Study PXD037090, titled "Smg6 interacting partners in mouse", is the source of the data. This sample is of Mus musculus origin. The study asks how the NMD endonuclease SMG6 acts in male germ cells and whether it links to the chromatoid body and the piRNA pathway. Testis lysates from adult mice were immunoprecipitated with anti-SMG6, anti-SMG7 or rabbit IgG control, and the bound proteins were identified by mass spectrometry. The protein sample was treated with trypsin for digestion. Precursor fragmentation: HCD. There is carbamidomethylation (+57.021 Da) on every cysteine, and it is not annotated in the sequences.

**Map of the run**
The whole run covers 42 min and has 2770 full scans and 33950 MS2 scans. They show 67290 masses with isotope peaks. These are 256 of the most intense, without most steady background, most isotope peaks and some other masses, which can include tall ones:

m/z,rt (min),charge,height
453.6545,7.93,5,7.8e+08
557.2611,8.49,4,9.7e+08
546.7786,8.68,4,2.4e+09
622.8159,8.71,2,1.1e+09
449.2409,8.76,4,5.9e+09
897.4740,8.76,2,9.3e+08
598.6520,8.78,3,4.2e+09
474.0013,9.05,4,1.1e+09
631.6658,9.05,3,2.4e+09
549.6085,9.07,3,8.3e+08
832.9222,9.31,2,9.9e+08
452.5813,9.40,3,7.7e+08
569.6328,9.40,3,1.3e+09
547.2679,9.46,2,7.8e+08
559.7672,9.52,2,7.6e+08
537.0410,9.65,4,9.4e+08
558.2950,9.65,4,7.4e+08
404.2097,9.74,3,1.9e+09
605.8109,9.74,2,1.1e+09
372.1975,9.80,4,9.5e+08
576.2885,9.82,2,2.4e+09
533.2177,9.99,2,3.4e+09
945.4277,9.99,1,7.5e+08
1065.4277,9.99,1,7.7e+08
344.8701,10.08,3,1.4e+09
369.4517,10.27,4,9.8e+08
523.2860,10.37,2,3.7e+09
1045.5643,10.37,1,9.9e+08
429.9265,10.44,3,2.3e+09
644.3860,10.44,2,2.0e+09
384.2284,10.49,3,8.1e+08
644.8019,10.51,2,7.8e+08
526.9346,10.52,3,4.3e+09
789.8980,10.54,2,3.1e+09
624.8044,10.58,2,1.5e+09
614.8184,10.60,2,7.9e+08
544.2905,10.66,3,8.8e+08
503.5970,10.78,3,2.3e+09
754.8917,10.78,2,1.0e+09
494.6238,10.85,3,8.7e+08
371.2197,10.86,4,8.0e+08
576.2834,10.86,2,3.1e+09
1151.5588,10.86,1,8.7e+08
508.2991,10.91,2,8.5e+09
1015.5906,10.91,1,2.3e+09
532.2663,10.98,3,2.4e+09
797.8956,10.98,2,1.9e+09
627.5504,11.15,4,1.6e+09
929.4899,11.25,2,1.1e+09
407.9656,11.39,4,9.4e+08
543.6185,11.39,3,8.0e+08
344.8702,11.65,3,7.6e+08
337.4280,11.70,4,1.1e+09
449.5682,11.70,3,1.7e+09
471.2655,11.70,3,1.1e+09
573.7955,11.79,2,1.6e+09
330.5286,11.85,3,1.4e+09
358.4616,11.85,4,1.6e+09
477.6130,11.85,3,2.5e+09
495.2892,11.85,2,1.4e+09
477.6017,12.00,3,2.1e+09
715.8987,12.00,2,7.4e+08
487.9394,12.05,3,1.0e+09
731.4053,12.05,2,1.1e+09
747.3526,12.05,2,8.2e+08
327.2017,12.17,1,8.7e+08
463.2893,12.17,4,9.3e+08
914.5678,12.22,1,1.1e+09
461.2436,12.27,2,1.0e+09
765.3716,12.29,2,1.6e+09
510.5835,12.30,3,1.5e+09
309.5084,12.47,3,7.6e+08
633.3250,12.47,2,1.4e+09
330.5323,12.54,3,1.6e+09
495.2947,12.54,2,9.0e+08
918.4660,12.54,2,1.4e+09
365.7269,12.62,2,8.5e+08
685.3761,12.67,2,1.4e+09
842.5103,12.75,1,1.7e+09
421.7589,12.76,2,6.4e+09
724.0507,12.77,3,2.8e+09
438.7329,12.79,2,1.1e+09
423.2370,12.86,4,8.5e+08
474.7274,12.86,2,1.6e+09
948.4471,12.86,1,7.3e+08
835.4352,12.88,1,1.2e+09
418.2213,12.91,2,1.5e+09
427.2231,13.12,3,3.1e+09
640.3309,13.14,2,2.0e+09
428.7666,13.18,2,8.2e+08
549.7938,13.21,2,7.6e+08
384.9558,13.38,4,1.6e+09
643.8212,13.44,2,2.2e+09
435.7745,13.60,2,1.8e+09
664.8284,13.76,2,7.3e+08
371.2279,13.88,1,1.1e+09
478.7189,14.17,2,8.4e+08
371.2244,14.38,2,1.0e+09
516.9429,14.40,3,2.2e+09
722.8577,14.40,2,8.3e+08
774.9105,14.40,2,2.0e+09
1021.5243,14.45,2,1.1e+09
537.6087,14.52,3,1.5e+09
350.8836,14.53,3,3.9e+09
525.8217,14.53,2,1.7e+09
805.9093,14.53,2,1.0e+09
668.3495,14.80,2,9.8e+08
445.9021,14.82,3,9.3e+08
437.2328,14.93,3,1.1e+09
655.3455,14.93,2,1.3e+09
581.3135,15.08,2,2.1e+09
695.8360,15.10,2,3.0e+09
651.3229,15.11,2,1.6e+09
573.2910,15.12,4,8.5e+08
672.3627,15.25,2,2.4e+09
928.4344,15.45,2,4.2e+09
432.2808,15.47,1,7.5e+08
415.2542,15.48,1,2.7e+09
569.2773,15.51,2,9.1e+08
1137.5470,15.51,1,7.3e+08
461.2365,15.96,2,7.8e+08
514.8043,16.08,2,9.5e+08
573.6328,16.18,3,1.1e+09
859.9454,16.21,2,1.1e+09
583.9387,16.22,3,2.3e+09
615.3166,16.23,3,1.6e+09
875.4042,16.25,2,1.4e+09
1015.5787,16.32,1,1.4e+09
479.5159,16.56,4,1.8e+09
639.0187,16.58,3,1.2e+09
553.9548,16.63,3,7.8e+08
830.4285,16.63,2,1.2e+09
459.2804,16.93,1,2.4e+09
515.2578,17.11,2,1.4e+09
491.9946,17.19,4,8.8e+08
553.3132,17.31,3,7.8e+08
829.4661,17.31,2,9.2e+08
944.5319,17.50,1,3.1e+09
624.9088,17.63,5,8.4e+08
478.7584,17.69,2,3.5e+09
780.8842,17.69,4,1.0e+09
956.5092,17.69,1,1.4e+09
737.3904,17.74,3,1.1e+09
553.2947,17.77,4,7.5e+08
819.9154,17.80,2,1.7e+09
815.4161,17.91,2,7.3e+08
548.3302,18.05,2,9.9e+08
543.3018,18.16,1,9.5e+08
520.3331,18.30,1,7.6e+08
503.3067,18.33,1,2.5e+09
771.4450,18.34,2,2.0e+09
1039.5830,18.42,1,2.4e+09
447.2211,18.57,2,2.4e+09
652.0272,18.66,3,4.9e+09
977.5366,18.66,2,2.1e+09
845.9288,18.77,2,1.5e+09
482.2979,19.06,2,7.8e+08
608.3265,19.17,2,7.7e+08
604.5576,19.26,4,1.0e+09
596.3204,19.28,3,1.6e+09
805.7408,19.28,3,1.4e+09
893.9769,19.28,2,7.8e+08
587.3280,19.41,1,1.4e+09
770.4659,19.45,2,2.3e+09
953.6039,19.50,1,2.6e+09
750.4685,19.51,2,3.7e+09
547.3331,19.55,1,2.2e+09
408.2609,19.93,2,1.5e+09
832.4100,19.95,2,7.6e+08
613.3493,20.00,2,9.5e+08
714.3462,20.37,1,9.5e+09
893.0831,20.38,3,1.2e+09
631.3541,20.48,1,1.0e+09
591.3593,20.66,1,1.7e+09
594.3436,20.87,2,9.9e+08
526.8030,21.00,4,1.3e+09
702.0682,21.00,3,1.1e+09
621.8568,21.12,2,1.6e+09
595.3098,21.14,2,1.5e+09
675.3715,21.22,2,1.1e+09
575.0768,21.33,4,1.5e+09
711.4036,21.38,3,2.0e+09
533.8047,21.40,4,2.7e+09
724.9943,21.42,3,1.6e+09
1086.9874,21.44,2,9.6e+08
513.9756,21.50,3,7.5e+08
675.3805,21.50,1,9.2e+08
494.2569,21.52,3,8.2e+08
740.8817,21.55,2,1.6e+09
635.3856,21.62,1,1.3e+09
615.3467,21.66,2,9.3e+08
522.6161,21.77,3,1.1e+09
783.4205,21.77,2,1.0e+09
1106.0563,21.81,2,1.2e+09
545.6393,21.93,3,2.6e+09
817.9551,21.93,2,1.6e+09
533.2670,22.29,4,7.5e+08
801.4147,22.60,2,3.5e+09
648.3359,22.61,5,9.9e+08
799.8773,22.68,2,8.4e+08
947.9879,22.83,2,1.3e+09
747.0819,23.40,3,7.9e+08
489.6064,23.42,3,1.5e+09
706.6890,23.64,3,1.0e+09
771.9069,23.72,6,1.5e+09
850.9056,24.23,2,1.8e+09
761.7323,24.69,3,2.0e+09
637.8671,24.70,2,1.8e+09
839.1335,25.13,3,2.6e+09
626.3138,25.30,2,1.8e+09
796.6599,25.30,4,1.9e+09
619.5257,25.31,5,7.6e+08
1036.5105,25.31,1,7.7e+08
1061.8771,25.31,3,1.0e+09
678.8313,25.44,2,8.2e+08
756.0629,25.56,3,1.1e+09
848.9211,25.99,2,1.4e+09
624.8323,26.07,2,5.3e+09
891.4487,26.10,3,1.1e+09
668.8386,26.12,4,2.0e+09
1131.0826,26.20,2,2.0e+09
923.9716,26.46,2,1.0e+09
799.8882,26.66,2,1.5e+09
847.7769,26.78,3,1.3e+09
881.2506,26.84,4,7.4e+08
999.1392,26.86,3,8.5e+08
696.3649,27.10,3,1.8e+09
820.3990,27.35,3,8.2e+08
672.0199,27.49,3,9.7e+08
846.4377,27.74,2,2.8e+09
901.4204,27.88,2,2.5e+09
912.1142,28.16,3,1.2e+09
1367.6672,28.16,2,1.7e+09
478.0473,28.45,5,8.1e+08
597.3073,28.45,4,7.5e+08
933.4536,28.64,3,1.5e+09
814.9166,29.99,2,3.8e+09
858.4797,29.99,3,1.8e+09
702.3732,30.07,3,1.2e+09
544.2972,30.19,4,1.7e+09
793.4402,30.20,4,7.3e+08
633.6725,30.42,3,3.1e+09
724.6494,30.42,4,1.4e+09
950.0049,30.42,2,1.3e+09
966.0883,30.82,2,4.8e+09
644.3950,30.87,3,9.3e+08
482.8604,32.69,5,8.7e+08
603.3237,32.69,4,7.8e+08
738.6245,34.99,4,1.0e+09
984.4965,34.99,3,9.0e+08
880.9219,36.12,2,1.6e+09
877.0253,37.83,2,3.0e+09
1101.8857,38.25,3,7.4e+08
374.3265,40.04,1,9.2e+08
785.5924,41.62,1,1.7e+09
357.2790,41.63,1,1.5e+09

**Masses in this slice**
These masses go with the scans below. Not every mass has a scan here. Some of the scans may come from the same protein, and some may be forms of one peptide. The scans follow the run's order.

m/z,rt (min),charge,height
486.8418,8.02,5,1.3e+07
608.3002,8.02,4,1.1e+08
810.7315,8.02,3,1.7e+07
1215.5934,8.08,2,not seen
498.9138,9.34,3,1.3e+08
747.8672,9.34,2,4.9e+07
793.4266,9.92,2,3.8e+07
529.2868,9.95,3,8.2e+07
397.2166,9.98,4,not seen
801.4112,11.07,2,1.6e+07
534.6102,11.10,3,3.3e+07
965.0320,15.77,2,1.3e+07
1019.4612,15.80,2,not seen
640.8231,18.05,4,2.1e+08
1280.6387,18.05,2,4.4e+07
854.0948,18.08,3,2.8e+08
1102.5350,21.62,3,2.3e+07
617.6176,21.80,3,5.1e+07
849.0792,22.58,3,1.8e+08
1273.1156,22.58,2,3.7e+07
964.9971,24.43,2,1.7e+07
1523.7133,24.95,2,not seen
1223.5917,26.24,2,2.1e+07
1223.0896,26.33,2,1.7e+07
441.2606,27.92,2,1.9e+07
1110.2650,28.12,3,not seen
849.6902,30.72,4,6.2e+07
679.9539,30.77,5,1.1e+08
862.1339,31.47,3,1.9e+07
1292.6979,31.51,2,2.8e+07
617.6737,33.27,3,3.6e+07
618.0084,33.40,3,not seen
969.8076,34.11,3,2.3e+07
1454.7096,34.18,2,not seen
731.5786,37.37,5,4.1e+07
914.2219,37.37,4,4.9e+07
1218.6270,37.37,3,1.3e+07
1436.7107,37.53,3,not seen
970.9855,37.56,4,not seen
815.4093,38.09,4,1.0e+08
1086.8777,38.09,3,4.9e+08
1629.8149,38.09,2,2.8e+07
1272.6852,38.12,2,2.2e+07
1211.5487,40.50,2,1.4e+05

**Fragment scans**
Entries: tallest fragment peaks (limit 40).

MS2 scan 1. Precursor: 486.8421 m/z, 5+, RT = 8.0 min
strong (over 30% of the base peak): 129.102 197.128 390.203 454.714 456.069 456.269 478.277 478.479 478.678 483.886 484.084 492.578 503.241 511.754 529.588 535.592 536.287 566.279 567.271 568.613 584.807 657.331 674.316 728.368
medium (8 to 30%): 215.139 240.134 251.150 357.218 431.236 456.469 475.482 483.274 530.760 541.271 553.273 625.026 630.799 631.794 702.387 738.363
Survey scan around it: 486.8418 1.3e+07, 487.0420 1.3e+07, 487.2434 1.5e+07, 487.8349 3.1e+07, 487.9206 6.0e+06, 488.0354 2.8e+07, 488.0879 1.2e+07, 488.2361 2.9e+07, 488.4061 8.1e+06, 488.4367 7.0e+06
Interpretation: HLEQRDEPQEPTNKAPEQQR
Posterior probability: 0.90
Fragment assignments: 251.150 b2, 390.203 y10+++, 431.236 y3, 454.714 b7++, 503.241 b8++, 567.271 b9++, 584.807 y10++, 631.794 b10++, 657.331 y5, 728.368 y6

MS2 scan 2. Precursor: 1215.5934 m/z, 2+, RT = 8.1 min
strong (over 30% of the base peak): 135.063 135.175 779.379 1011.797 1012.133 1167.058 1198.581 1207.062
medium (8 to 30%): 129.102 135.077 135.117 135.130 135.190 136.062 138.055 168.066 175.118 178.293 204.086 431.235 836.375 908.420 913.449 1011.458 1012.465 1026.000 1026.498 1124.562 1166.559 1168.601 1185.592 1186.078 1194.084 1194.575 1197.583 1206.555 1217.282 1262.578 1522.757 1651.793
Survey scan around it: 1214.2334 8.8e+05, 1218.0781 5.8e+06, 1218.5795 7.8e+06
Interpretation: HLEQRDEPQEPTNKAPEQQR
Posterior probability: 0.90
Fragment assignments: 175.118 y1, 431.235 y3, 779.379 b6, 908.420 b7, 1026.000 y17++, 1026.498 y17++ M+1, 1168.601 y10, 1262.578 b10, 1522.757 y13, 1651.793 y14

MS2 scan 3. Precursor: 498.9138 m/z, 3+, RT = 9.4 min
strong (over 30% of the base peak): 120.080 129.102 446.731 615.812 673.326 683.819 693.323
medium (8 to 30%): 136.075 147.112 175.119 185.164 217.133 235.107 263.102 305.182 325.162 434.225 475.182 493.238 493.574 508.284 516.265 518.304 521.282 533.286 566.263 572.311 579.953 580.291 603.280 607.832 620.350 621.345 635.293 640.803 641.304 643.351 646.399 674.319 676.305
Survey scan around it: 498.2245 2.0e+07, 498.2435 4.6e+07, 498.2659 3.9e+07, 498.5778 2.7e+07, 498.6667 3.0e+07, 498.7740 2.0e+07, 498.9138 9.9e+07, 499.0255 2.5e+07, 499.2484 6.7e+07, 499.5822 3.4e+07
Interpretation: KPFDDAKCVESAK
Posterior probability: 0.99
Fragment assignments: 120.080 immonium F, 129.102 y1-H2O, 147.112 y1, 305.182 y3, 434.225 y4, 446.731 y8++, 475.182 internal PFDD, 493.238 precursor-NH3+++, 493.574 precursor-NH3+++ M+1, 516.265 y5-NH3, 533.286 y5, 603.280 b5, 635.293 y11++, 674.319 b6, 676.305 y6-NH3, 683.819 y12++, 693.323 y6

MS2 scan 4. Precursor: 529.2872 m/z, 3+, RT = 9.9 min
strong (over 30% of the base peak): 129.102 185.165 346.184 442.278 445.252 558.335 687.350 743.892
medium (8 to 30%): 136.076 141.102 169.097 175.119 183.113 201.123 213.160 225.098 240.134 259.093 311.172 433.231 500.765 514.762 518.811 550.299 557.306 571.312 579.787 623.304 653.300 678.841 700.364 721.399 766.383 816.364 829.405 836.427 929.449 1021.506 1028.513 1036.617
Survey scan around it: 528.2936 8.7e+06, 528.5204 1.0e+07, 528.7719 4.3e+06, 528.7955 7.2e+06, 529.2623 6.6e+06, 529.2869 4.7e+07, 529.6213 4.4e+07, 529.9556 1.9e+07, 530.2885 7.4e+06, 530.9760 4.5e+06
Interpretation: VLKSHGQDYLVGNR
Posterior probability: 0.99
Fragment assignments: 136.076 immonium Y, 175.119 y1, 185.165 a2, 213.160 b2, 225.098 internal SH, 346.184 y3, 433.231 b8++, 445.252 y4, 514.762 b9++, 558.335 y5, 579.787 y10++, 623.304 y11++, 678.841 y12-NH3++, 687.350 y12++, 721.399 y6, 743.892 y13++, 836.427 y7, 1021.506 y9, 1028.513 b9

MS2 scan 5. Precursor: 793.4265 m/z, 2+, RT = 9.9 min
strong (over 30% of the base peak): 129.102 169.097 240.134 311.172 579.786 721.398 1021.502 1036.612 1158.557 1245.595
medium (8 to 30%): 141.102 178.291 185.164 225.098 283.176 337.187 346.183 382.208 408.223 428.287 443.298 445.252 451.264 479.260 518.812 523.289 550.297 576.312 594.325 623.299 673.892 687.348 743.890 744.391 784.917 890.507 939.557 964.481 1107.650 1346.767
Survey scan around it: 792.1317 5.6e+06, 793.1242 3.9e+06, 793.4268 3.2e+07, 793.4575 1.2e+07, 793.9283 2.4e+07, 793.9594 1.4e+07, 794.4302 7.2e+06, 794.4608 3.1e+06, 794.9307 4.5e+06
Same neutral mass as scan 4, at another charge and at about the same time. The peaks in common include that scan's y3, y4, y6, y9, y10++, y11++, y12++ and y13++.
Interpretation: VLKSHGQDYLVGNR
Posterior probability: 0.99
Fragment assignments: 185.164 a2, 346.183 y3, 428.287 b4, 445.252 y4, 579.786 y10++, 623.299 y11++, 687.348 y12++, 721.398 y6, 743.890 y13++, 744.391 y13++ M+1, 784.917 precursor-NH3++, 964.481 y8, 1021.502 y9, 1158.557 y10, 1245.595 y11

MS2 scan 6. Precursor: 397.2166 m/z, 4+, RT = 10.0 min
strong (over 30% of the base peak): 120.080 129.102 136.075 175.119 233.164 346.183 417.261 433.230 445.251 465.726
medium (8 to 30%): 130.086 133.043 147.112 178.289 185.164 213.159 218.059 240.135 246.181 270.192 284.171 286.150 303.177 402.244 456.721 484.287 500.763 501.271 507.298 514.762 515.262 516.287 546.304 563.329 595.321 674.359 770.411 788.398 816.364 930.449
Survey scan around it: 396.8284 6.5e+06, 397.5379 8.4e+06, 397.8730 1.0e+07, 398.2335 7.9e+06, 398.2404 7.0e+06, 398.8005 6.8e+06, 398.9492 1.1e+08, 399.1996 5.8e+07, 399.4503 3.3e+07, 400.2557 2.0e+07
Same neutral mass as scan 4, at another charge and at about the same time. Recurring here: that scan's b2, b8++, b9++, y1, y3 and y4.
Interpretation: VLKSHGQDYLVGNR
Posterior probability: 0.90
Fragment assignments: 136.075 immonium Y, 175.119 y1, 185.164 a2, 213.159 b2, 303.177 b6-NH3++, 346.183 y3, 433.230 b8++, 445.251 y4, 514.762 b9++, 515.262 b9++ M+1

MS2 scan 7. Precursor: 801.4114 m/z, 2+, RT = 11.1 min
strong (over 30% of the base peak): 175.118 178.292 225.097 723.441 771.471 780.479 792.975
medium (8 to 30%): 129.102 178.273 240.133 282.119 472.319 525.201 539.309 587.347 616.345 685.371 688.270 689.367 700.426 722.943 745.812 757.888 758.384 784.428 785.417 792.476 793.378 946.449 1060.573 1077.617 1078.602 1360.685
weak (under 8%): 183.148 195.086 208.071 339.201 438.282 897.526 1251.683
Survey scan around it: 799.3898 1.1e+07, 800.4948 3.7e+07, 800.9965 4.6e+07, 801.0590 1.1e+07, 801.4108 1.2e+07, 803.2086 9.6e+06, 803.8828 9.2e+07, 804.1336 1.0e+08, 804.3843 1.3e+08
Interpretation: SHGQDYLVGNRLSR
Posterior probability: 0.90
Fragment assignments: 175.118 y1, 225.097 b2, 282.119 b3, 525.201 b5, 539.309 y9++, 685.371 y6-NH3, 688.270 b6, 689.367 y12++, 757.888 y13++, 758.384 y13++ M+1, 784.428 y7-NH3, 897.526 y8-NH3, 1060.573 y9-NH3, 1077.617 y9, 1360.685 y12-NH3

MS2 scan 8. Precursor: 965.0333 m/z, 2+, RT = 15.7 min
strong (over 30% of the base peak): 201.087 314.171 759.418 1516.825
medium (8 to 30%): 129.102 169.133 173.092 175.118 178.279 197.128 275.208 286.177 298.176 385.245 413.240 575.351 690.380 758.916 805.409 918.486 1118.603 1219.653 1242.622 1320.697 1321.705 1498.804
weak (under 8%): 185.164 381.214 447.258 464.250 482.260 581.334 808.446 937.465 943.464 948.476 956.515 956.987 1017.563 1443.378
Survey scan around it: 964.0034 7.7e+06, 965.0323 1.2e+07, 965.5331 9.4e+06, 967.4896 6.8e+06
Interpretation: AEIVPVTTTVLDDKGDKK
Posterior probability: 0.99
Fragment assignments: 129.102 y1-H2O, 169.133 internal VP-CO, 173.092 a2, 197.128 internal VP, 201.087 b2, 275.208 y2, 286.177 a3, 298.176 internal PVT, 314.171 b3, 385.245 a4, 413.240 b4, 447.258 y4, 575.351 y5, 690.380 y6, 758.916 y14++, 759.418 y14++ M+1, 805.409 y7, 808.446 y15++, 918.486 y8, 956.515 precursor-NH3++, 1017.563 y9, 1118.603 y10, 1219.653 y11, 1320.697 y12, 1321.705 y12 M+1, 1498.804 y14-H2O, 1516.825 y14

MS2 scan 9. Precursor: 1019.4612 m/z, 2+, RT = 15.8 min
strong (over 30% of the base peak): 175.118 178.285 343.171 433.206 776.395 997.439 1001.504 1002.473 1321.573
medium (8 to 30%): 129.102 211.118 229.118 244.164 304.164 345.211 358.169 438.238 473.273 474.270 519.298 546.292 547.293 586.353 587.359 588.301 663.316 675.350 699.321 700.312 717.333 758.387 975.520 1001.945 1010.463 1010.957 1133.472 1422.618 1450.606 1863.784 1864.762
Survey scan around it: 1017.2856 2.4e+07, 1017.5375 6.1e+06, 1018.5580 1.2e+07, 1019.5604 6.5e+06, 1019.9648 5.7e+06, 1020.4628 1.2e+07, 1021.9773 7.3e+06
Interpretation: ARDCLTPMGMTSENVAER
Posterior probability: 0.99
Fragment assignments: 175.118 y1, 211.118 b2-NH3, 304.164 y2, 343.171 b3, 358.169 y3-NH3, 474.270 y4, 588.301 y5, 699.321 b6-H2O, 700.312 b6-NH3, 717.333 b6, 1010.463 precursor-H2O++, 1010.957 precursor-NH3++, 1133.472 b10, 1321.573 b12, 1422.618 y13, 1450.606 b13, 1863.784 b17

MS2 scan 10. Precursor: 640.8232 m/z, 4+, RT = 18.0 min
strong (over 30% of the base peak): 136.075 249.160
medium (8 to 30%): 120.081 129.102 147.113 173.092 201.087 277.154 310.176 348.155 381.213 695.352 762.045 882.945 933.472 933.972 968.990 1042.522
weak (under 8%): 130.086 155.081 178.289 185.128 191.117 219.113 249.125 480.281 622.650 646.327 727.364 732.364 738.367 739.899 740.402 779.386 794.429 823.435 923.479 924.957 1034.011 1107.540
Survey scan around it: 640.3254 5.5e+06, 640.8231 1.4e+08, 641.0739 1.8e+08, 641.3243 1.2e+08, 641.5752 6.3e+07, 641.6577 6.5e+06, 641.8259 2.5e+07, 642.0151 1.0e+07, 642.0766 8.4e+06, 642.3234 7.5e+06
Interpretation: YLAEFATGNDRKEAAENSLVAYK
Posterior probability: 0.99
Fragment assignments: 120.081 immonium F, 129.102 y1-H2O, 130.086 y1-NH3, 136.075 immonium Y, 147.113 y1, 155.081 internal AT-H2O, 173.092 internal AT, 185.128 internal LA, 191.117 internal FA-CO, 201.087 internal AE, 219.113 internal FA, 249.160 a2, 277.154 b2, 310.176 y2, 348.155 internal AEF, 381.213 y3, 480.281 y4, 622.650 y17+++, 646.327 y18+++, 727.364 b20+++, 738.367 y20+++, 739.899 y13++, 740.402 y13++ M+1, 762.045 y21+++, 882.945 y16++, 923.479 y8, 924.957 y17-NH3++, 933.472 y17++, 933.972 y17++ M+1, 968.990 y18++, 1034.011 y19-NH3++, 1042.522 y19++

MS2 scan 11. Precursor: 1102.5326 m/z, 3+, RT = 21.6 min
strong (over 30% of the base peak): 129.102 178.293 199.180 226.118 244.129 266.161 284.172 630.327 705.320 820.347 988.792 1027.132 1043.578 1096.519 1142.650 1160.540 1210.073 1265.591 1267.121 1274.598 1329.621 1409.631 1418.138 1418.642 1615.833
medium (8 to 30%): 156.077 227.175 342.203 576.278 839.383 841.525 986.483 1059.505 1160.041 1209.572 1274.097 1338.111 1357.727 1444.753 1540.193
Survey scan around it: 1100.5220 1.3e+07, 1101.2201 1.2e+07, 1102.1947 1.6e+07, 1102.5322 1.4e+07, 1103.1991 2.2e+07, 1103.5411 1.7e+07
Interpretation: ILDKYGDMRVMMAYELFSMWQNLGEHK
Posterior probability: 0.60
Next best: another sequence or form - 0.40
Fragment assignments: 129.102 y1-H2O, 199.180 a2, 227.175 b2, 266.161 y2-H2O, 284.172 y2, 342.203 b3, 988.792 y24+++, 1027.132 y25+++, 1096.519 precursor-H2O+++, 1409.631 y23-H2O++, 1540.193 y25++

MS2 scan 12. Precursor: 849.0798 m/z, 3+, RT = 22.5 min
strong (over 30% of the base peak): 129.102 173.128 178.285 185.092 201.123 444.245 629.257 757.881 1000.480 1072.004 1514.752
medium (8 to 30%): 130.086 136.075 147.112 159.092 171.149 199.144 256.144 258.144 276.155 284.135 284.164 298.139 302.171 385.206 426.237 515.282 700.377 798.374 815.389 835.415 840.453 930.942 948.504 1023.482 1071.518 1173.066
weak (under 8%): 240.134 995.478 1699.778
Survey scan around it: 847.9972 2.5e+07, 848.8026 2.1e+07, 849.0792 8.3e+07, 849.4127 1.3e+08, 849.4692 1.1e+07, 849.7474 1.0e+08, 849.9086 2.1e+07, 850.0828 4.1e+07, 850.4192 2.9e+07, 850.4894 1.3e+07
Interpretation: TVTTPWTEDPRLFADQGDAPAEK
Posterior probability: 0.90
Fragment assignments: 129.102 y1-H2O, 130.086 y1-NH3, 147.112 y1, 159.092 immonium W, 173.128 a2, 201.123 b2, 240.134 internal APA, 258.144 y5++, 276.155 y2, 298.139 internal PAE, 302.171 b3, 385.206 b4-H2O, 426.237 y4-H2O, 444.245 y4, 515.282 y5, 629.257 internal PWTED, 700.377 internal PRLFAD, 757.881 y14++, 815.389 y8, 1023.482 y18++, 1072.004 y19++, 1514.752 y14

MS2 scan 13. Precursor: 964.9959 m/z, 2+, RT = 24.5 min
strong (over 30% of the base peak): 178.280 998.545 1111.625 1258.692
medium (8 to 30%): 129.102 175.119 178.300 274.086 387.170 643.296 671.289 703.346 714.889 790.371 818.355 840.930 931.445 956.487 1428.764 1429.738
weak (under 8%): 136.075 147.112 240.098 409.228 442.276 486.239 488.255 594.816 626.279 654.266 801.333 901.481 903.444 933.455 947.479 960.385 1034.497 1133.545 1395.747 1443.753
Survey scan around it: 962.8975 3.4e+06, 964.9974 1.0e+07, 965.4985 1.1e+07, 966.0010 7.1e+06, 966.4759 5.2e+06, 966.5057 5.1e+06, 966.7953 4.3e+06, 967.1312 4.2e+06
Interpretation: TFGNNHFLPGASLMGPLR
Posterior probability: 0.90
Fragment assignments: 175.119 y1, 442.276 y4, 643.296 a6, 654.266 b6-NH3, 671.289 b6, 801.333 b7-NH3, 818.355 b7, 840.930 y16++, 901.481 y9, 903.444 a8, 931.445 b8, 956.487 precursor-NH3++, 998.545 y10, 1111.625 y11, 1258.692 y12, 1395.747 y13

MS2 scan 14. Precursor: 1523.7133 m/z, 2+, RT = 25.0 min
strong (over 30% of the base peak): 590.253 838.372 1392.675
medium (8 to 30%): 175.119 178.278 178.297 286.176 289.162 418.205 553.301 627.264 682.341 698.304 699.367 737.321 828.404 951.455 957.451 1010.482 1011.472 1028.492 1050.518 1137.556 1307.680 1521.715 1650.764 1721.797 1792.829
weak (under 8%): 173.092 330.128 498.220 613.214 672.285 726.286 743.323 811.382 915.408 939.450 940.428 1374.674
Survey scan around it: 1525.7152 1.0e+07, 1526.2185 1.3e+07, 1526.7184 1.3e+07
Interpretation: TALLGNEEEAPEAAEEPGTSVLTFGDENR
Posterior probability: 0.99
Fragment assignments: 173.092 b2, 175.119 y1, 286.176 b3, 289.162 y2, 330.128 internal EEA, 418.205 y3, 498.220 internal PEAAE, 553.301 b6-NH3, 590.253 y5, 627.264 internal PEAAEE, 682.341 b7-NH3, 699.367 b7, 737.321 y6, 811.382 b8-NH3, 828.404 b8, 838.372 y7, 939.450 b9-H2O, 940.428 b9-NH3, 951.455 y8, 957.451 b9, 1010.482 b10-H2O, 1011.472 b10-NH3, 1028.492 b10, 1050.518 y9, 1137.556 y10, 1374.674 y13-H2O, 1392.675 y13, 1521.715 y14, 1650.764 y15, 1721.797 y16, 1792.829 y17

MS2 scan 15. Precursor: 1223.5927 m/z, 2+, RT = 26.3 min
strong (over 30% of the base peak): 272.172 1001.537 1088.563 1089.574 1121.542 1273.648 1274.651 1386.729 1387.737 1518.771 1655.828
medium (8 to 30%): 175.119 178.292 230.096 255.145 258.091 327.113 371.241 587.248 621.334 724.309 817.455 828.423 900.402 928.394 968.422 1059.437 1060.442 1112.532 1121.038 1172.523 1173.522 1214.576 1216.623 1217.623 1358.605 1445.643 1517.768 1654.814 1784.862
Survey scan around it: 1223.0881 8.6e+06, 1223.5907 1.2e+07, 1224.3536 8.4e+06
Interpretation: GFPCSLEHMLGQSPSPVSYVPR isolated at M+1
Posterior probability: 0.99
Fragment assignments: 175.119 y1, 230.096 internal PC-CO, 255.145 y2-NH3, 258.091 internal PC, 272.172 y2, 371.241 y3, 587.248 internal PCSLE, 621.334 y5, 724.309 internal PCSLEH, 817.455 y7, 900.402 a8, 928.394 b8, 1001.537 y9, 1059.437 b9, 1060.442 b9 M+1, 1088.563 y10, 1089.574 y10 M+1, 1112.532 y20-NH3++, 1121.038 y20++, 1121.542 y20++ M+1, 1172.523 b10, 1173.522 b10 M+1, 1214.576 precursor-NH3++, 1216.623 y11, 1217.623 y11 M+1, 1273.648 y12, 1274.651 y12 M+1, 1386.729 y13, 1387.737 y13 M+1, 1517.768 y14, 1518.771 y14 M+1, 1654.814 y15, 1655.828 y15 M+1

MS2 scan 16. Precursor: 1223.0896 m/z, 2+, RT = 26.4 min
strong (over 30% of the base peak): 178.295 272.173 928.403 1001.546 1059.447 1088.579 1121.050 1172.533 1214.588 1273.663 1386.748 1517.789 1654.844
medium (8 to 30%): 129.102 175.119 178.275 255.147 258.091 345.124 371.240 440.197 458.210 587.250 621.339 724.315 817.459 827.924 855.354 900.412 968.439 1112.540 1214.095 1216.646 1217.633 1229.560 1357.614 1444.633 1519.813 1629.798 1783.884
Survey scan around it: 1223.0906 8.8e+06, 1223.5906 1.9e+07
Interpretation: GFPCSLEHMLGQSPSPVSYVPR
Posterior probability: 0.99
Fragment assignments: 175.119 y1, 255.147 y2-NH3, 258.091 internal PC, 272.173 y2, 345.124 internal PCS, 371.240 y3, 458.210 internal PCSL, 587.250 internal PCSLE, 621.339 y5, 724.315 internal PCSLEH, 817.459 y7, 827.924 y15++, 900.412 a8, 928.403 b8, 1001.546 y9, 1059.447 b9, 1088.579 y10, 1112.540 y20-NH3++, 1121.050 y20++, 1172.533 b10, 1214.095 precursor-H2O++, 1214.588 precursor-NH3++, 1216.646 y11, 1229.560 b11, 1273.663 y12, 1357.614 b12, 1386.748 y13, 1444.633 b13, 1517.789 y14, 1654.844 y15, 1783.884 y16

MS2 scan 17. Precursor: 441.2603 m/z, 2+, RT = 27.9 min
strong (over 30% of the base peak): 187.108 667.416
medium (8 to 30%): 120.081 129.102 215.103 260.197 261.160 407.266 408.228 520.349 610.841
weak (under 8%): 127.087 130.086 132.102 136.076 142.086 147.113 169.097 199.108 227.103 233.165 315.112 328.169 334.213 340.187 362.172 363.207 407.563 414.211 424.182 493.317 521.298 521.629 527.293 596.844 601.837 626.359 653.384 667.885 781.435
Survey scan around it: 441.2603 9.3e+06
Interpretation: DVFLFLK
Posterior probability: 0.99
Fragment assignments: 120.081 immonium F, 129.102 y1-H2O, 130.086 y1-NH3, 147.113 y1, 187.108 a2, 215.103 b2, 233.165 internal FL-CO, 260.197 y2, 261.160 internal FL, 334.213 y5++, 362.172 b3, 407.266 y3, 408.228 internal FLF, 520.349 y4, 667.416 y5

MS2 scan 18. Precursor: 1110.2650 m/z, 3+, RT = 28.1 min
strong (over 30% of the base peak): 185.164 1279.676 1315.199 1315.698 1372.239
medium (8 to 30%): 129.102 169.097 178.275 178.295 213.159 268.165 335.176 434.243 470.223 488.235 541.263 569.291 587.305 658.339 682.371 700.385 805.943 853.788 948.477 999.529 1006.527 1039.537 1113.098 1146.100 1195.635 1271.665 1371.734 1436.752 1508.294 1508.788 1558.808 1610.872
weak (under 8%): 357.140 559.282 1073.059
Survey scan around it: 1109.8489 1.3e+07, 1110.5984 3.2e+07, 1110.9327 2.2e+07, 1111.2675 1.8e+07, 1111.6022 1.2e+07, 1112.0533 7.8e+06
Interpretation: VLTGSELAPAVFFKEEPPRPLQNNFIVGMK
Posterior probability: 0.90
Fragment assignments: 129.102 y1-H2O, 169.097 internal AP, 185.164 a2, 213.159 b2, 268.165 internal PAV, 335.176 y3, 434.243 y4, 569.291 b6-H2O, 587.305 b6, 682.371 b7-H2O, 700.385 b7, 805.943 y14++, 948.477 b18-NH3++, 1039.537 y28+++, 1146.100 y19++, 1195.635 y20++, 1279.676 y22++, 1315.199 y23++, 1315.698 y23++ M+1, 1371.734 y24++, 1372.239 y24++ M+1, 1508.294 y27++, 1508.788 y27++ M+1, 1558.808 y28++, 1610.872 y14

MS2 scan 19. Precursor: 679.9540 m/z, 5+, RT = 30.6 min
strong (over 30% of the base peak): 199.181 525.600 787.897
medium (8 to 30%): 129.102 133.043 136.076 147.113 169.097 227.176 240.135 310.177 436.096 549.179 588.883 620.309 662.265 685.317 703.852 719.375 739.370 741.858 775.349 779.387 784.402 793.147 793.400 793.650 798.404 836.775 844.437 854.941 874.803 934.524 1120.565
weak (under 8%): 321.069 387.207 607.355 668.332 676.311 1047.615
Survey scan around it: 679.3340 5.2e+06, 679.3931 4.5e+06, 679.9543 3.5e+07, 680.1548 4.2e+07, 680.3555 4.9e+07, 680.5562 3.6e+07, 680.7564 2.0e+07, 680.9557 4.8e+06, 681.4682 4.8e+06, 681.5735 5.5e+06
Interpretation: LICCDILDVLDKHLIPAANTGESKVFYYK
Posterior probability: 0.99
Fragment assignments: 129.102 y1-H2O, 133.043 immonium C(cam), 136.076 immonium Y, 147.113 y1, 169.097 internal PA, 199.181 a2, 227.176 b2, 240.135 internal PAA, 310.177 y2, 321.069 internal CC, 387.207 b3, 436.096 internal CCD, 525.600 y14+++, 549.179 internal ICCD, 620.309 y4, 662.265 b5, 668.332 y11++, 703.852 y12++, 719.375 y5, 739.370 y13++, 775.349 b6, 779.387 y14-NH3++, 787.897 y14++, 798.404 b13++, 836.775 y22+++, 844.437 y15++, 854.941 b14++, 1120.565 y9

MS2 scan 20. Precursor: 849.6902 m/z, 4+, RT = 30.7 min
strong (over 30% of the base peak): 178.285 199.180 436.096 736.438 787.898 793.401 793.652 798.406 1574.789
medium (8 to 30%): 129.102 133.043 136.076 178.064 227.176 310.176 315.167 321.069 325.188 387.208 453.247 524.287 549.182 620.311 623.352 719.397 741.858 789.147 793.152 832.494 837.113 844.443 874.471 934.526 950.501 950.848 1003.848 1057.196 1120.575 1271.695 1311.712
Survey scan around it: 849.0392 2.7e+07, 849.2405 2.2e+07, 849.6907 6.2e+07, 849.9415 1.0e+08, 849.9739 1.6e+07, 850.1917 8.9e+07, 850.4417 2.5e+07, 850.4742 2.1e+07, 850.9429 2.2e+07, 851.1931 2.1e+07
The same neutral mass as scan 19, at another charge and at about the same time. The peaks in common include scan 19's b2, b3, b13++, y2, y4, y9, y14++ and y15++.
Interpretation: LICCDILDVLDKHLIPAANTGESKVFYYK
Posterior probability: 0.90
Fragment assignments: 129.102 y1-H2O, 133.043 immonium C(cam), 136.076 immonium Y, 199.180 a2, 227.176 b2, 310.176 y2, 321.069 internal CC, 387.208 b3, 436.096 internal CCD, 549.182 internal ICCD, 620.311 y4, 787.898 y14++, 793.152 y27++++, 793.401 y27++++ M+1, 793.652 y27++++ M+2, 798.406 b13++, 844.443 y15++, 874.471 y23+++, 950.501 y25+++, 1003.848 y26+++, 1057.196 y27+++, 1120.575 y9, 1574.789 y14

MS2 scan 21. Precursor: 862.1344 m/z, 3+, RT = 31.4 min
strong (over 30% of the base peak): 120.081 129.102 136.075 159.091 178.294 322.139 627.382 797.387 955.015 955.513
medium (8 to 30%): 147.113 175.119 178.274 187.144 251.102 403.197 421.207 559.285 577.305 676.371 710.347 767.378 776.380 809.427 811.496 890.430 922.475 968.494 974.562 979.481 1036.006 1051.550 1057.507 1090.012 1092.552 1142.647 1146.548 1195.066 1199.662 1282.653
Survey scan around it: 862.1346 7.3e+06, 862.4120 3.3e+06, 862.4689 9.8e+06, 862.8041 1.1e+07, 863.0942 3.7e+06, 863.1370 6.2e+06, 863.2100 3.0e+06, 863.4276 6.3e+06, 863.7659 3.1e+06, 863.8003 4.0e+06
Interpretation: SYAVVGVPPDVMGIGPAYAIPAALQK
Posterior probability: 0.90
Fragment assignments: 129.102 y1-H2O, 136.075 immonium Y, 147.113 y1, 251.102 b2, 322.139 b3, 403.197 b4-H2O, 421.207 b4, 559.285 b6-H2O, 577.305 b6, 627.382 y6, 676.371 b7, 811.496 y8, 955.015 y19++, 955.513 y19++ M+1, 974.562 y9, 1142.647 y11, 1199.662 y12

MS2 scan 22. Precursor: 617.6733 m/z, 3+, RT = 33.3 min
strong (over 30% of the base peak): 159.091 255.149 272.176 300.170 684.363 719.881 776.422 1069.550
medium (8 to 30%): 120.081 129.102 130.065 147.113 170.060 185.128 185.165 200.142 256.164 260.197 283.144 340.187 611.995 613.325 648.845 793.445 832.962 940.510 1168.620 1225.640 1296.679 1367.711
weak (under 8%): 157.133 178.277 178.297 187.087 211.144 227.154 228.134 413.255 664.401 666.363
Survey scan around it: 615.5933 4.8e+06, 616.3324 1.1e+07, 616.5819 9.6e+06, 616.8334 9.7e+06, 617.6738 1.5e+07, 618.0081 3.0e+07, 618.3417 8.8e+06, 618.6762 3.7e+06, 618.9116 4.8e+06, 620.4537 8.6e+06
Interpretation: WLLAAAGVEFEEKFLK
Posterior probability: 0.99
Fragment assignments: 120.081 immonium F, 129.102 y1-H2O, 147.113 y1, 157.133 internal LA-CO, 159.091 immonium W, 185.128 internal LA, 228.134 internal AGV, 256.164 internal LAA, 260.197 y2, 272.176 a2, 300.170 b2, 413.255 b3, 611.995 precursor-NH3+++, 613.325 y10++, 648.845 y11++, 664.401 y5, 684.363 y12++, 719.881 y13++, 776.422 y14++, 793.445 y6, 832.962 y15++, 940.510 y7, 1069.550 y8, 1168.620 y9, 1225.640 y10, 1296.679 y11, 1367.711 y12

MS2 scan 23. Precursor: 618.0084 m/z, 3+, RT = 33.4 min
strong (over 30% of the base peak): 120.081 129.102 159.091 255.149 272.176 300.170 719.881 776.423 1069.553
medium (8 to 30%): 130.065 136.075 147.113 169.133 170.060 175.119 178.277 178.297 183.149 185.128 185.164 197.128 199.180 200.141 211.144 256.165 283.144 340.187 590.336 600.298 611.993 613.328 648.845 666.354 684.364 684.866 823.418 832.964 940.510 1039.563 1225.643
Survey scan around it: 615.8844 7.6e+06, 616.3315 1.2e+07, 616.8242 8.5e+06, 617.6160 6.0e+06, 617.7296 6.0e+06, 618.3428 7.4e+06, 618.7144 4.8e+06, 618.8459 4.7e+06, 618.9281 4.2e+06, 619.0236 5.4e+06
Interpretation: WLLAAAGVEFEEKFLK isolated at M+1
Posterior probability: 0.99
Fragment assignments: 120.081 immonium F, 129.102 y1-H2O, 147.113 y1, 159.091 immonium W, 185.128 internal LA, 256.165 internal LAA, 272.176 a2, 300.170 b2, 611.993 precursor-NH3+++, 613.328 y10++, 648.845 y11++, 684.364 y12++, 684.866 y12++ M+1, 719.881 y13++, 776.423 y14++, 832.964 y15++, 940.510 y7, 1069.553 y8, 1225.643 y10

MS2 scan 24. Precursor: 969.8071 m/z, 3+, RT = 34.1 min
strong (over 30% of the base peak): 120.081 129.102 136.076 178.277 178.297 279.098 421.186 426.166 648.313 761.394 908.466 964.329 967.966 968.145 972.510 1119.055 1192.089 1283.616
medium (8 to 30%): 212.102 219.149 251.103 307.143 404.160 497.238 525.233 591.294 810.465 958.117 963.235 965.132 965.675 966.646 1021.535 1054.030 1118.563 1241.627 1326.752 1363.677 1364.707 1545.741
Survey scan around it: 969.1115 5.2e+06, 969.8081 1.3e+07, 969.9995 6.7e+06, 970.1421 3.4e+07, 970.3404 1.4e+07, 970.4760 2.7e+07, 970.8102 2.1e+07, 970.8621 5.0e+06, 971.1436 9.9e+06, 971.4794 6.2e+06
Interpretation: YDFVFEYPRPVMPNMIFLGGINCK
Posterior probability: 0.50
Next best: YDFVFEYPRPVMPNMIFIGGINCK - 0.50
Fragment assignments (top candidate): 120.081 immonium F, 129.102 y1-H2O, 136.076 immonium Y, 212.102 internal PN, 251.103 a2, 279.098 b2, 307.143 y2, 404.160 y3-NH3, 421.186 y3, 426.166 b3, 497.238 a4, 525.233 b4, 591.294 y5, 648.313 y6, 761.394 y7, 908.466 y8, 972.510 y17++, 1021.535 y9, 1054.030 y18++, 1118.563 y19++, 1119.055 y19++ M+1, 1192.089 y20++, 1241.627 y21++, 1363.677 y12

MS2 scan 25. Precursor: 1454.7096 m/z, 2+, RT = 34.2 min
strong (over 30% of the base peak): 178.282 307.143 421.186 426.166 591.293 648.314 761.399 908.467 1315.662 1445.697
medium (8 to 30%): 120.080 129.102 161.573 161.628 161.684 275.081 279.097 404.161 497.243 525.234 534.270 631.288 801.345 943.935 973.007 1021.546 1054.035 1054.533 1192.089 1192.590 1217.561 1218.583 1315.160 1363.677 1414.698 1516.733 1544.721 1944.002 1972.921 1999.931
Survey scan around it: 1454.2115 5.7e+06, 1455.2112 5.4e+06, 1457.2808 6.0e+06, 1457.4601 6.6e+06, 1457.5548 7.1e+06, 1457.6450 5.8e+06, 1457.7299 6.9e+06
Interpretation: YDFVFEYPRPVMPNMIFLGGINCK isolated at M+1
Posterior probability: 0.50
Next best: YDFVFEYPRPVMPNMIFIGGINCK isolated at M+1 - 0.50
Fragment assignments (top candidate): 120.080 immonium F, 129.102 y1-H2O, 275.081 internal NC, 279.097 b2, 307.143 y2, 404.161 y3-NH3, 421.186 y3, 426.166 b3, 497.243 a4, 525.234 b4, 534.270 y4, 591.293 y5, 631.288 y6-NH3, 648.314 y6, 761.399 y7, 801.345 b6, 908.467 y8, 943.935 b15++, 1021.546 y9, 1054.035 y18++, 1054.533 y18++ M+1, 1192.089 y20++, 1192.590 y20++ M+1, 1217.561 b9, 1315.160 y22++, 1315.662 y22++ M+1, 1363.677 y12, 1445.697 precursor-NH3++, 1516.733 a12, 1544.721 b12, 1944.002 y17, 1999.931 b16

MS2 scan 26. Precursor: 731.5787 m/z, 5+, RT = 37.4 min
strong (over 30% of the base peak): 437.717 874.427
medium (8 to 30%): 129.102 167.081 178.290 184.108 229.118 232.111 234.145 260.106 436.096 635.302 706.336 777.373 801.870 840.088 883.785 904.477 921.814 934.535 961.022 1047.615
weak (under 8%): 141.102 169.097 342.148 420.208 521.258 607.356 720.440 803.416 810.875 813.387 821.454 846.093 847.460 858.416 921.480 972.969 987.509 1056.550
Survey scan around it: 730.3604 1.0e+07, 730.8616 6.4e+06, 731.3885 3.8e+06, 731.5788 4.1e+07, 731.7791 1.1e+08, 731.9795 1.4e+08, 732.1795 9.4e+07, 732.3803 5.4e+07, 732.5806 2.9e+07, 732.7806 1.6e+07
Interpretation: QMVETELKLICCDILDVLDKHLIPAANTGESK
Posterior probability: 0.90
Fragment assignments: 129.102 y1-H2O, 141.102 internal PA-CO, 169.097 internal PA, 229.118 internal VE, 232.111 a2, 234.145 y2, 260.106 b2, 342.148 b3-NH3, 420.208 y4, 436.096 internal CCD, 437.717 y9++, 521.258 y5, 635.302 y6, 706.336 y7, 777.373 y8, 801.870 b13-H2O++, 810.875 b13++, 813.387 b7-H2O, 858.416 b14-H2O++, 874.427 y9, 904.477 y17++, 961.022 y18++, 987.509 y10

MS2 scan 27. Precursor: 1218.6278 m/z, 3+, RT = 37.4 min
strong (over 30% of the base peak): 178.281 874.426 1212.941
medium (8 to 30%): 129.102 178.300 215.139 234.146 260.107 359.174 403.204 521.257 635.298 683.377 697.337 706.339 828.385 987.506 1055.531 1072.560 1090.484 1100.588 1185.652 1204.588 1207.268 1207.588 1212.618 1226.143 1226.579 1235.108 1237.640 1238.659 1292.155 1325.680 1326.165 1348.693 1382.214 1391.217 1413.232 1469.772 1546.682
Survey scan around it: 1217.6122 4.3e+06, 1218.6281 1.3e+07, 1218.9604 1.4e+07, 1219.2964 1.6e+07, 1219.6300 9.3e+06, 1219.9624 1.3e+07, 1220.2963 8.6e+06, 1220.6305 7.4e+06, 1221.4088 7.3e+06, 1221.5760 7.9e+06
Same neutral mass as scan 26, at another charge and at about the same time. Shared peaks include scan 26's b2, y2, y5, y6, y7, y9 and y10.
Interpretation: QMVETELKLICCDILDVLDKHLIPAANTGESK
Posterior probability: 0.90
Fragment assignments: 129.102 y1-H2O, 234.146 y2, 260.107 b2, 359.174 b3, 521.257 y5, 635.298 y6, 683.377 y13++, 706.339 y7, 874.426 y9, 987.506 y10, 1055.531 b9-NH3, 1072.560 b9, 1100.588 y11, 1185.652 b10, 1212.618 precursor-H2O+++, 1212.941 precursor-NH3+++, 1226.579 y22-NH3++, 1235.108 y22++, 1237.640 y12, 1325.680 b22-NH3++, 1382.214 b23-NH3++

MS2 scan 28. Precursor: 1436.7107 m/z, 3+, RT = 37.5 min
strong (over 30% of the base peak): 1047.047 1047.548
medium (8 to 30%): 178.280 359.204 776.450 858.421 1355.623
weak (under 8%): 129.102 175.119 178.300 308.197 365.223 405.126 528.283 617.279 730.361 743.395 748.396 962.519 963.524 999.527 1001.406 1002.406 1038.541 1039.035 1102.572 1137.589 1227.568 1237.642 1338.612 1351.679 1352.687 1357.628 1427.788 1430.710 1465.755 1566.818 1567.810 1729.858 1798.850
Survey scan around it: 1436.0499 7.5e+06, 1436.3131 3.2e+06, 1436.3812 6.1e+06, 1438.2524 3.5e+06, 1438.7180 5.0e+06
Interpretation: LVDSSDIQPVGTCEQGGDLLQPPLGYTLN[+0.9840]TSSWPMFLLR isolated at M+2
Posterior probability: 0.90
Fragment assignments: 175.119 y1, 308.197 internal PPL, 405.126 internal DSSD, 528.283 internal PPLGY, 617.279 b6, 730.361 b7, 776.450 y6, 858.421 b8, 962.519 y7, 963.524 y7 M+1, 1038.541 y18-H2O++, 1039.035 y18-NH3++, 1047.548 y18++, 1102.572 y19-H2O++, 1237.642 y10, 1352.687 y11, 1355.623 b13-NH3, 1465.755 y12, 1566.818 y13, 1567.810 y13 M+1, 1729.858 y14

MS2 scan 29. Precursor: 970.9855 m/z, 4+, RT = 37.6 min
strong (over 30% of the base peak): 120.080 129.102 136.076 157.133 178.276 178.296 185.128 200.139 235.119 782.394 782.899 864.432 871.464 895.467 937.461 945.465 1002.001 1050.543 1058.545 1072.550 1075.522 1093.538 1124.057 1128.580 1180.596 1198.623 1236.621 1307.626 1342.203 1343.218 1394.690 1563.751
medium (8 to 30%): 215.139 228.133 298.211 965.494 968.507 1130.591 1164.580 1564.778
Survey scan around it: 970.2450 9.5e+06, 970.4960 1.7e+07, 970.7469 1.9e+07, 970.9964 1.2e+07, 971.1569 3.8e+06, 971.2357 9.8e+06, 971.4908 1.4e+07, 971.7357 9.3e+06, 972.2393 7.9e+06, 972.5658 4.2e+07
Interpretation: AIIDMYTEGVADLEIMILYYPHMPPEEKEASLAK
Posterior probability: 0.90
Fragment assignments: 129.102 y1-H2O, 136.076 immonium Y, 157.133 a2, 185.128 b2, 200.139 y2-H2O, 228.133 internal GVA, 235.119 internal PH, 298.211 b3, 782.394 y14++, 782.899 y14++ M+1, 945.465 y16++, 1002.001 y17++, 1058.545 y18++, 1075.522 b10-H2O, 1093.538 b10, 1124.057 y19++, 1164.580 b11, 1180.596 y20++, 1198.623 y11, 1236.621 y21-NH3++, 1394.690 y24++

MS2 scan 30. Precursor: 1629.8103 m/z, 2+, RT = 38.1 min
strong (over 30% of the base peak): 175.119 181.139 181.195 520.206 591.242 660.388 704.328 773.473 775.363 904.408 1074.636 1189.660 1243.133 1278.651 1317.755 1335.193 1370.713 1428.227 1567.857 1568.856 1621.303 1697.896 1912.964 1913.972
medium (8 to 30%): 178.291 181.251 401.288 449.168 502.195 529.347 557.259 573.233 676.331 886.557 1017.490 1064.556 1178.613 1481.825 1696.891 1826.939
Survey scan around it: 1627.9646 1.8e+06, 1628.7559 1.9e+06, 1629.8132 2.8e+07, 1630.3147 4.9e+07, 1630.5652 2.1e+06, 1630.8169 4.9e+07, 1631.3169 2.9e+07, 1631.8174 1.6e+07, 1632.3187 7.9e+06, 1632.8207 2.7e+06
Interpretation: AAFDDAIAELDTLSEESYKDSTLIMQLLR
Posterior probability: 0.99
Fragment assignments: 175.119 y1, 401.288 y3, 449.168 internal AFDD, 502.195 b5-H2O, 520.206 b5, 529.347 y4, 573.233 b6-H2O, 591.242 b6, 660.388 y5, 676.331 a7, 704.328 b7, 773.473 y6, 775.363 b8, 886.557 y7, 904.408 b9, 1017.490 b10, 1074.636 y9, 1189.660 y10, 1317.755 y11, 1567.857 y13, 1568.856 y13 M+1, 1621.303 precursor-NH3++, 1696.891 y14, 1697.896 y14 M+1, 1912.964 y16, 1913.972 y16 M+1

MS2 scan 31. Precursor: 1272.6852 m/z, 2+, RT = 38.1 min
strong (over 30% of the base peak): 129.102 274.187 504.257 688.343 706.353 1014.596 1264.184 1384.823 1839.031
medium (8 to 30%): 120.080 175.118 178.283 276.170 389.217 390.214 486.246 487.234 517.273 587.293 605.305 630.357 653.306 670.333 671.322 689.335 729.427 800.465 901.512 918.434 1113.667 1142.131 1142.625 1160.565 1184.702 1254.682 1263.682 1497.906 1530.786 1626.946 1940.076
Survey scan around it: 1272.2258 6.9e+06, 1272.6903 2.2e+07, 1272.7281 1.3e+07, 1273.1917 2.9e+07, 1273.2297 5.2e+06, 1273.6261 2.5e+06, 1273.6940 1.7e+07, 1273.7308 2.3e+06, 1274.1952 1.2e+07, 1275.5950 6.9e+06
Interpretation: GGFKNTTPDELLSAVLTAVLQDVR
Posterior probability: 0.99
Fragment assignments: 120.080 immonium F, 175.118 y1, 274.187 y2, 276.170 internal FK, 389.217 y3, 390.214 b4, 486.246 b5-H2O, 487.234 b5-NH3, 504.257 b5, 517.273 y4, 587.293 b6-H2O, 605.305 b6, 630.357 y5, 688.343 b7-H2O, 706.353 b7, 729.427 y6, 800.465 y7, 901.512 y8, 918.434 b9, 1014.596 y9, 1113.667 y10, 1142.131 y21++, 1142.625 y21++ M+1, 1160.565 b11, 1184.702 y11, 1263.682 precursor-H2O++, 1264.184 precursor-NH3++, 1384.823 y13, 1497.906 y14, 1530.786 b15, 1626.946 y15, 1839.031 y17, 1940.076 y18

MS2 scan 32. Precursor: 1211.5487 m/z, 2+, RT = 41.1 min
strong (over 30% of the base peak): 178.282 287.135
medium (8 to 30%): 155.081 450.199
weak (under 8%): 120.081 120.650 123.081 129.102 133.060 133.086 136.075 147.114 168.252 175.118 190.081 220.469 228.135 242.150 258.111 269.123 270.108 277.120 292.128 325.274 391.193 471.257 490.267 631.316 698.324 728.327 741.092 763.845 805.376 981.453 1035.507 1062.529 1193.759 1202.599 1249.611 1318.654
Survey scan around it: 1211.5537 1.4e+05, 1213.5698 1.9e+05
Interpretation: AYGVVSMCIGTGMGAAAVFEYPGN
Posterior probability: 0.90
Fragment assignments: 120.081 immonium F, 133.060 y1, 136.075 immonium Y, 155.081 internal PG, 190.081 y2, 242.150 internal AAV, 269.123 y3-H2O, 270.108 y3-NH3, 277.120 internal FE, 287.135 y3, 292.128 b3, 391.193 b4, 450.199 y4, 490.267 b5, 981.453 b9

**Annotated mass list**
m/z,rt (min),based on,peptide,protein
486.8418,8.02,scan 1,HLEQRDEPQEPTNKAPEQQR,Tpr
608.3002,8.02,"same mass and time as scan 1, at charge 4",HLEQRDEPQEPTNKAPEQQR,Tpr
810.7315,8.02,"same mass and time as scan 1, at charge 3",HLEQRDEPQEPTNKAPEQQR,Tpr
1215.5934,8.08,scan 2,HLEQRDEPQEPTNKAPEQQR,Tpr
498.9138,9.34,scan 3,KPFDDAKCVESAK,Gsta3
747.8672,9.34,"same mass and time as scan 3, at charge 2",KPFDDAKCVESAK,Gsta3
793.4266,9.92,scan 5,VLKSHGQDYLVGNR,Gsta3 (or a close relative)
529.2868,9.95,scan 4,VLKSHGQDYLVGNR,Gsta3 (or a close relative)
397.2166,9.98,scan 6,VLKSHGQDYLVGNR,Gsta3 (or a close relative)
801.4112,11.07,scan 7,SHGQDYLVGNRLSR,Gsta3
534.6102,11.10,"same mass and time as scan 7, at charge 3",SHGQDYLVGNRLSR,Gsta3
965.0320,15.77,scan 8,AEIVPVTTTVLDDKGDKK,Acaa1a
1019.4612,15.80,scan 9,ARDCLTPMGMTSENVAER,Acaa1a
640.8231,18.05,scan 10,YLAEFATGNDRKEAAENSLVAYK,Ywhae
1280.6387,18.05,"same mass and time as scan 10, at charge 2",YLAEFATGNDRKEAAENSLVAYK,Ywhae
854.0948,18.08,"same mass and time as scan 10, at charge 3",YLAEFATGNDRKEAAENSLVAYK,Ywhae
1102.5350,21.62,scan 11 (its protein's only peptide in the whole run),ILDKYGDMRVMMAYELFSMWQNLGEHK (uncertain),"Dock3, if the peptide is right (rests on one peptide)"
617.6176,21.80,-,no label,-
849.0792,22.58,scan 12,TVTTPWTEDPRLFADQGDAPAEK,Scml2
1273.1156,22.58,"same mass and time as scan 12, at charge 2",TVTTPWTEDPRLFADQGDAPAEK,Scml2
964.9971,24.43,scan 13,TFGNNHFLPGASLMGPLR,Ugt1a6
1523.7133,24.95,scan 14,TALLGNEEEAPEAAEEPGTSVLTFGDENR,Scml2
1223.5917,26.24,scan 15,GFPCSLEHMLGQSPSPVSYVPR isolated at M+1,Ugt1a6
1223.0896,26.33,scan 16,GFPCSLEHMLGQSPSPVSYVPR,Ugt1a6
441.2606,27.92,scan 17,DVFLFLK,Scml2
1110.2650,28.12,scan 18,VLTGSELAPAVFFKEEPPRPLQNNFIVGMK,Scml2
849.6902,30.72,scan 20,LICCDILDVLDKHLIPAANTGESKVFYYK,Ywhae
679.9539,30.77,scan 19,LICCDILDVLDKHLIPAANTGESKVFYYK,Ywhae
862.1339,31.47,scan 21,SYAVVGVPPDVMGIGPAYAIPAALQK,Acaa1a (or a close relative)
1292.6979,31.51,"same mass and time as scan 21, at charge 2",SYAVVGVPPDVMGIGPAYAIPAALQK,Acaa1a (or a close relative)
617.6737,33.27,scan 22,WLLAAAGVEFEEKFLK,Gsta3
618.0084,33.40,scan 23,WLLAAAGVEFEEKFLK isolated at M+1,Gsta3
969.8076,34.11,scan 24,YDFVFEYPRPVMPNMIFLGGINCK (I or L uncertain),Ugt1a6
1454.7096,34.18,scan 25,YDFVFEYPRPVMPNMIFLGGINCK isolated at M+1 (I or L uncertain),Ugt1a6
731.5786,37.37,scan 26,QMVETELKLICCDILDVLDKHLIPAANTGESK,Ywhae
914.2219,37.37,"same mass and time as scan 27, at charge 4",QMVETELKLICCDILDVLDKHLIPAANTGESK,Ywhae
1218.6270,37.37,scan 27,QMVETELKLICCDILDVLDKHLIPAANTGESK,Ywhae
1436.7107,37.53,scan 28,LVDSSDIQPVGTCEQGGDLLQPPLGYTLN[+0.9840]TSSWPMFLLR isolated at M+2,Scml2
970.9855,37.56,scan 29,AIIDMYTEGVADLEIMILYYPHMPPEEKEASLAK,Gsta3
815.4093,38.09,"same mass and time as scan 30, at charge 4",AAFDDAIAELDTLSEESYKDSTLIMQLLR,Ywhae
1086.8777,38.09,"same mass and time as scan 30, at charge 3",AAFDDAIAELDTLSEESYKDSTLIMQLLR,Ywhae
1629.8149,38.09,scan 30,AAFDDAIAELDTLSEESYKDSTLIMQLLR,Ywhae
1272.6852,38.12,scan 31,GGFKNTTPDELLSAVLTAVLQDVR,Acaa1a
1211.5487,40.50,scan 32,AYGVVSMCIGTGMGAAAVFEYPGN,Acaa1a (or a close relative)

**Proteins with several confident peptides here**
- Scans 3, 4, 5, 6, 7, 22, 23 and 29: 5 peptides of Glutathione S-transferase A3 (Gsta3, P30115). These scans cover residues 21-36, 90-123, 139-155 and 205-217 of its 221 residues. 1 of the peptides could also come from a close relative.
- Scans 8, 9, 21, 31 and 32: 5 peptides of 3-ketoacyl-CoA thiolase A, peroxisomal (Acaa1a, Q921H8). These scans cover residues 54-77, 174-191, 221-238, 306-331 and 401-424 of its 424 residues. 2 of the peptides could also come from a close relative.
- Scans 10, 19, 20, 26, 27 and 30: 4 peptides of 14-3-3 protein epsilon (Ywhae, P62259). These scans cover residues 87-123, 131-153 and 197-225 of its 255 residues.
- Scans 12, 14, 17, 18 and 28: 5 peptides of Scm polycomb group protein like 2 (Scml2, B1AVB5). These scans cover residues 86-154, 238-266, 363-385 and 789-795 of its 905 residues.
- Scans 13, 15, 16, 24 and 25: 3 peptides of UDP-glucuronosyltransferase 1A6 (Ugt1a6, Q64435). These scans cover residues 93-110, 173-194 and 256-279 of its 531 residues.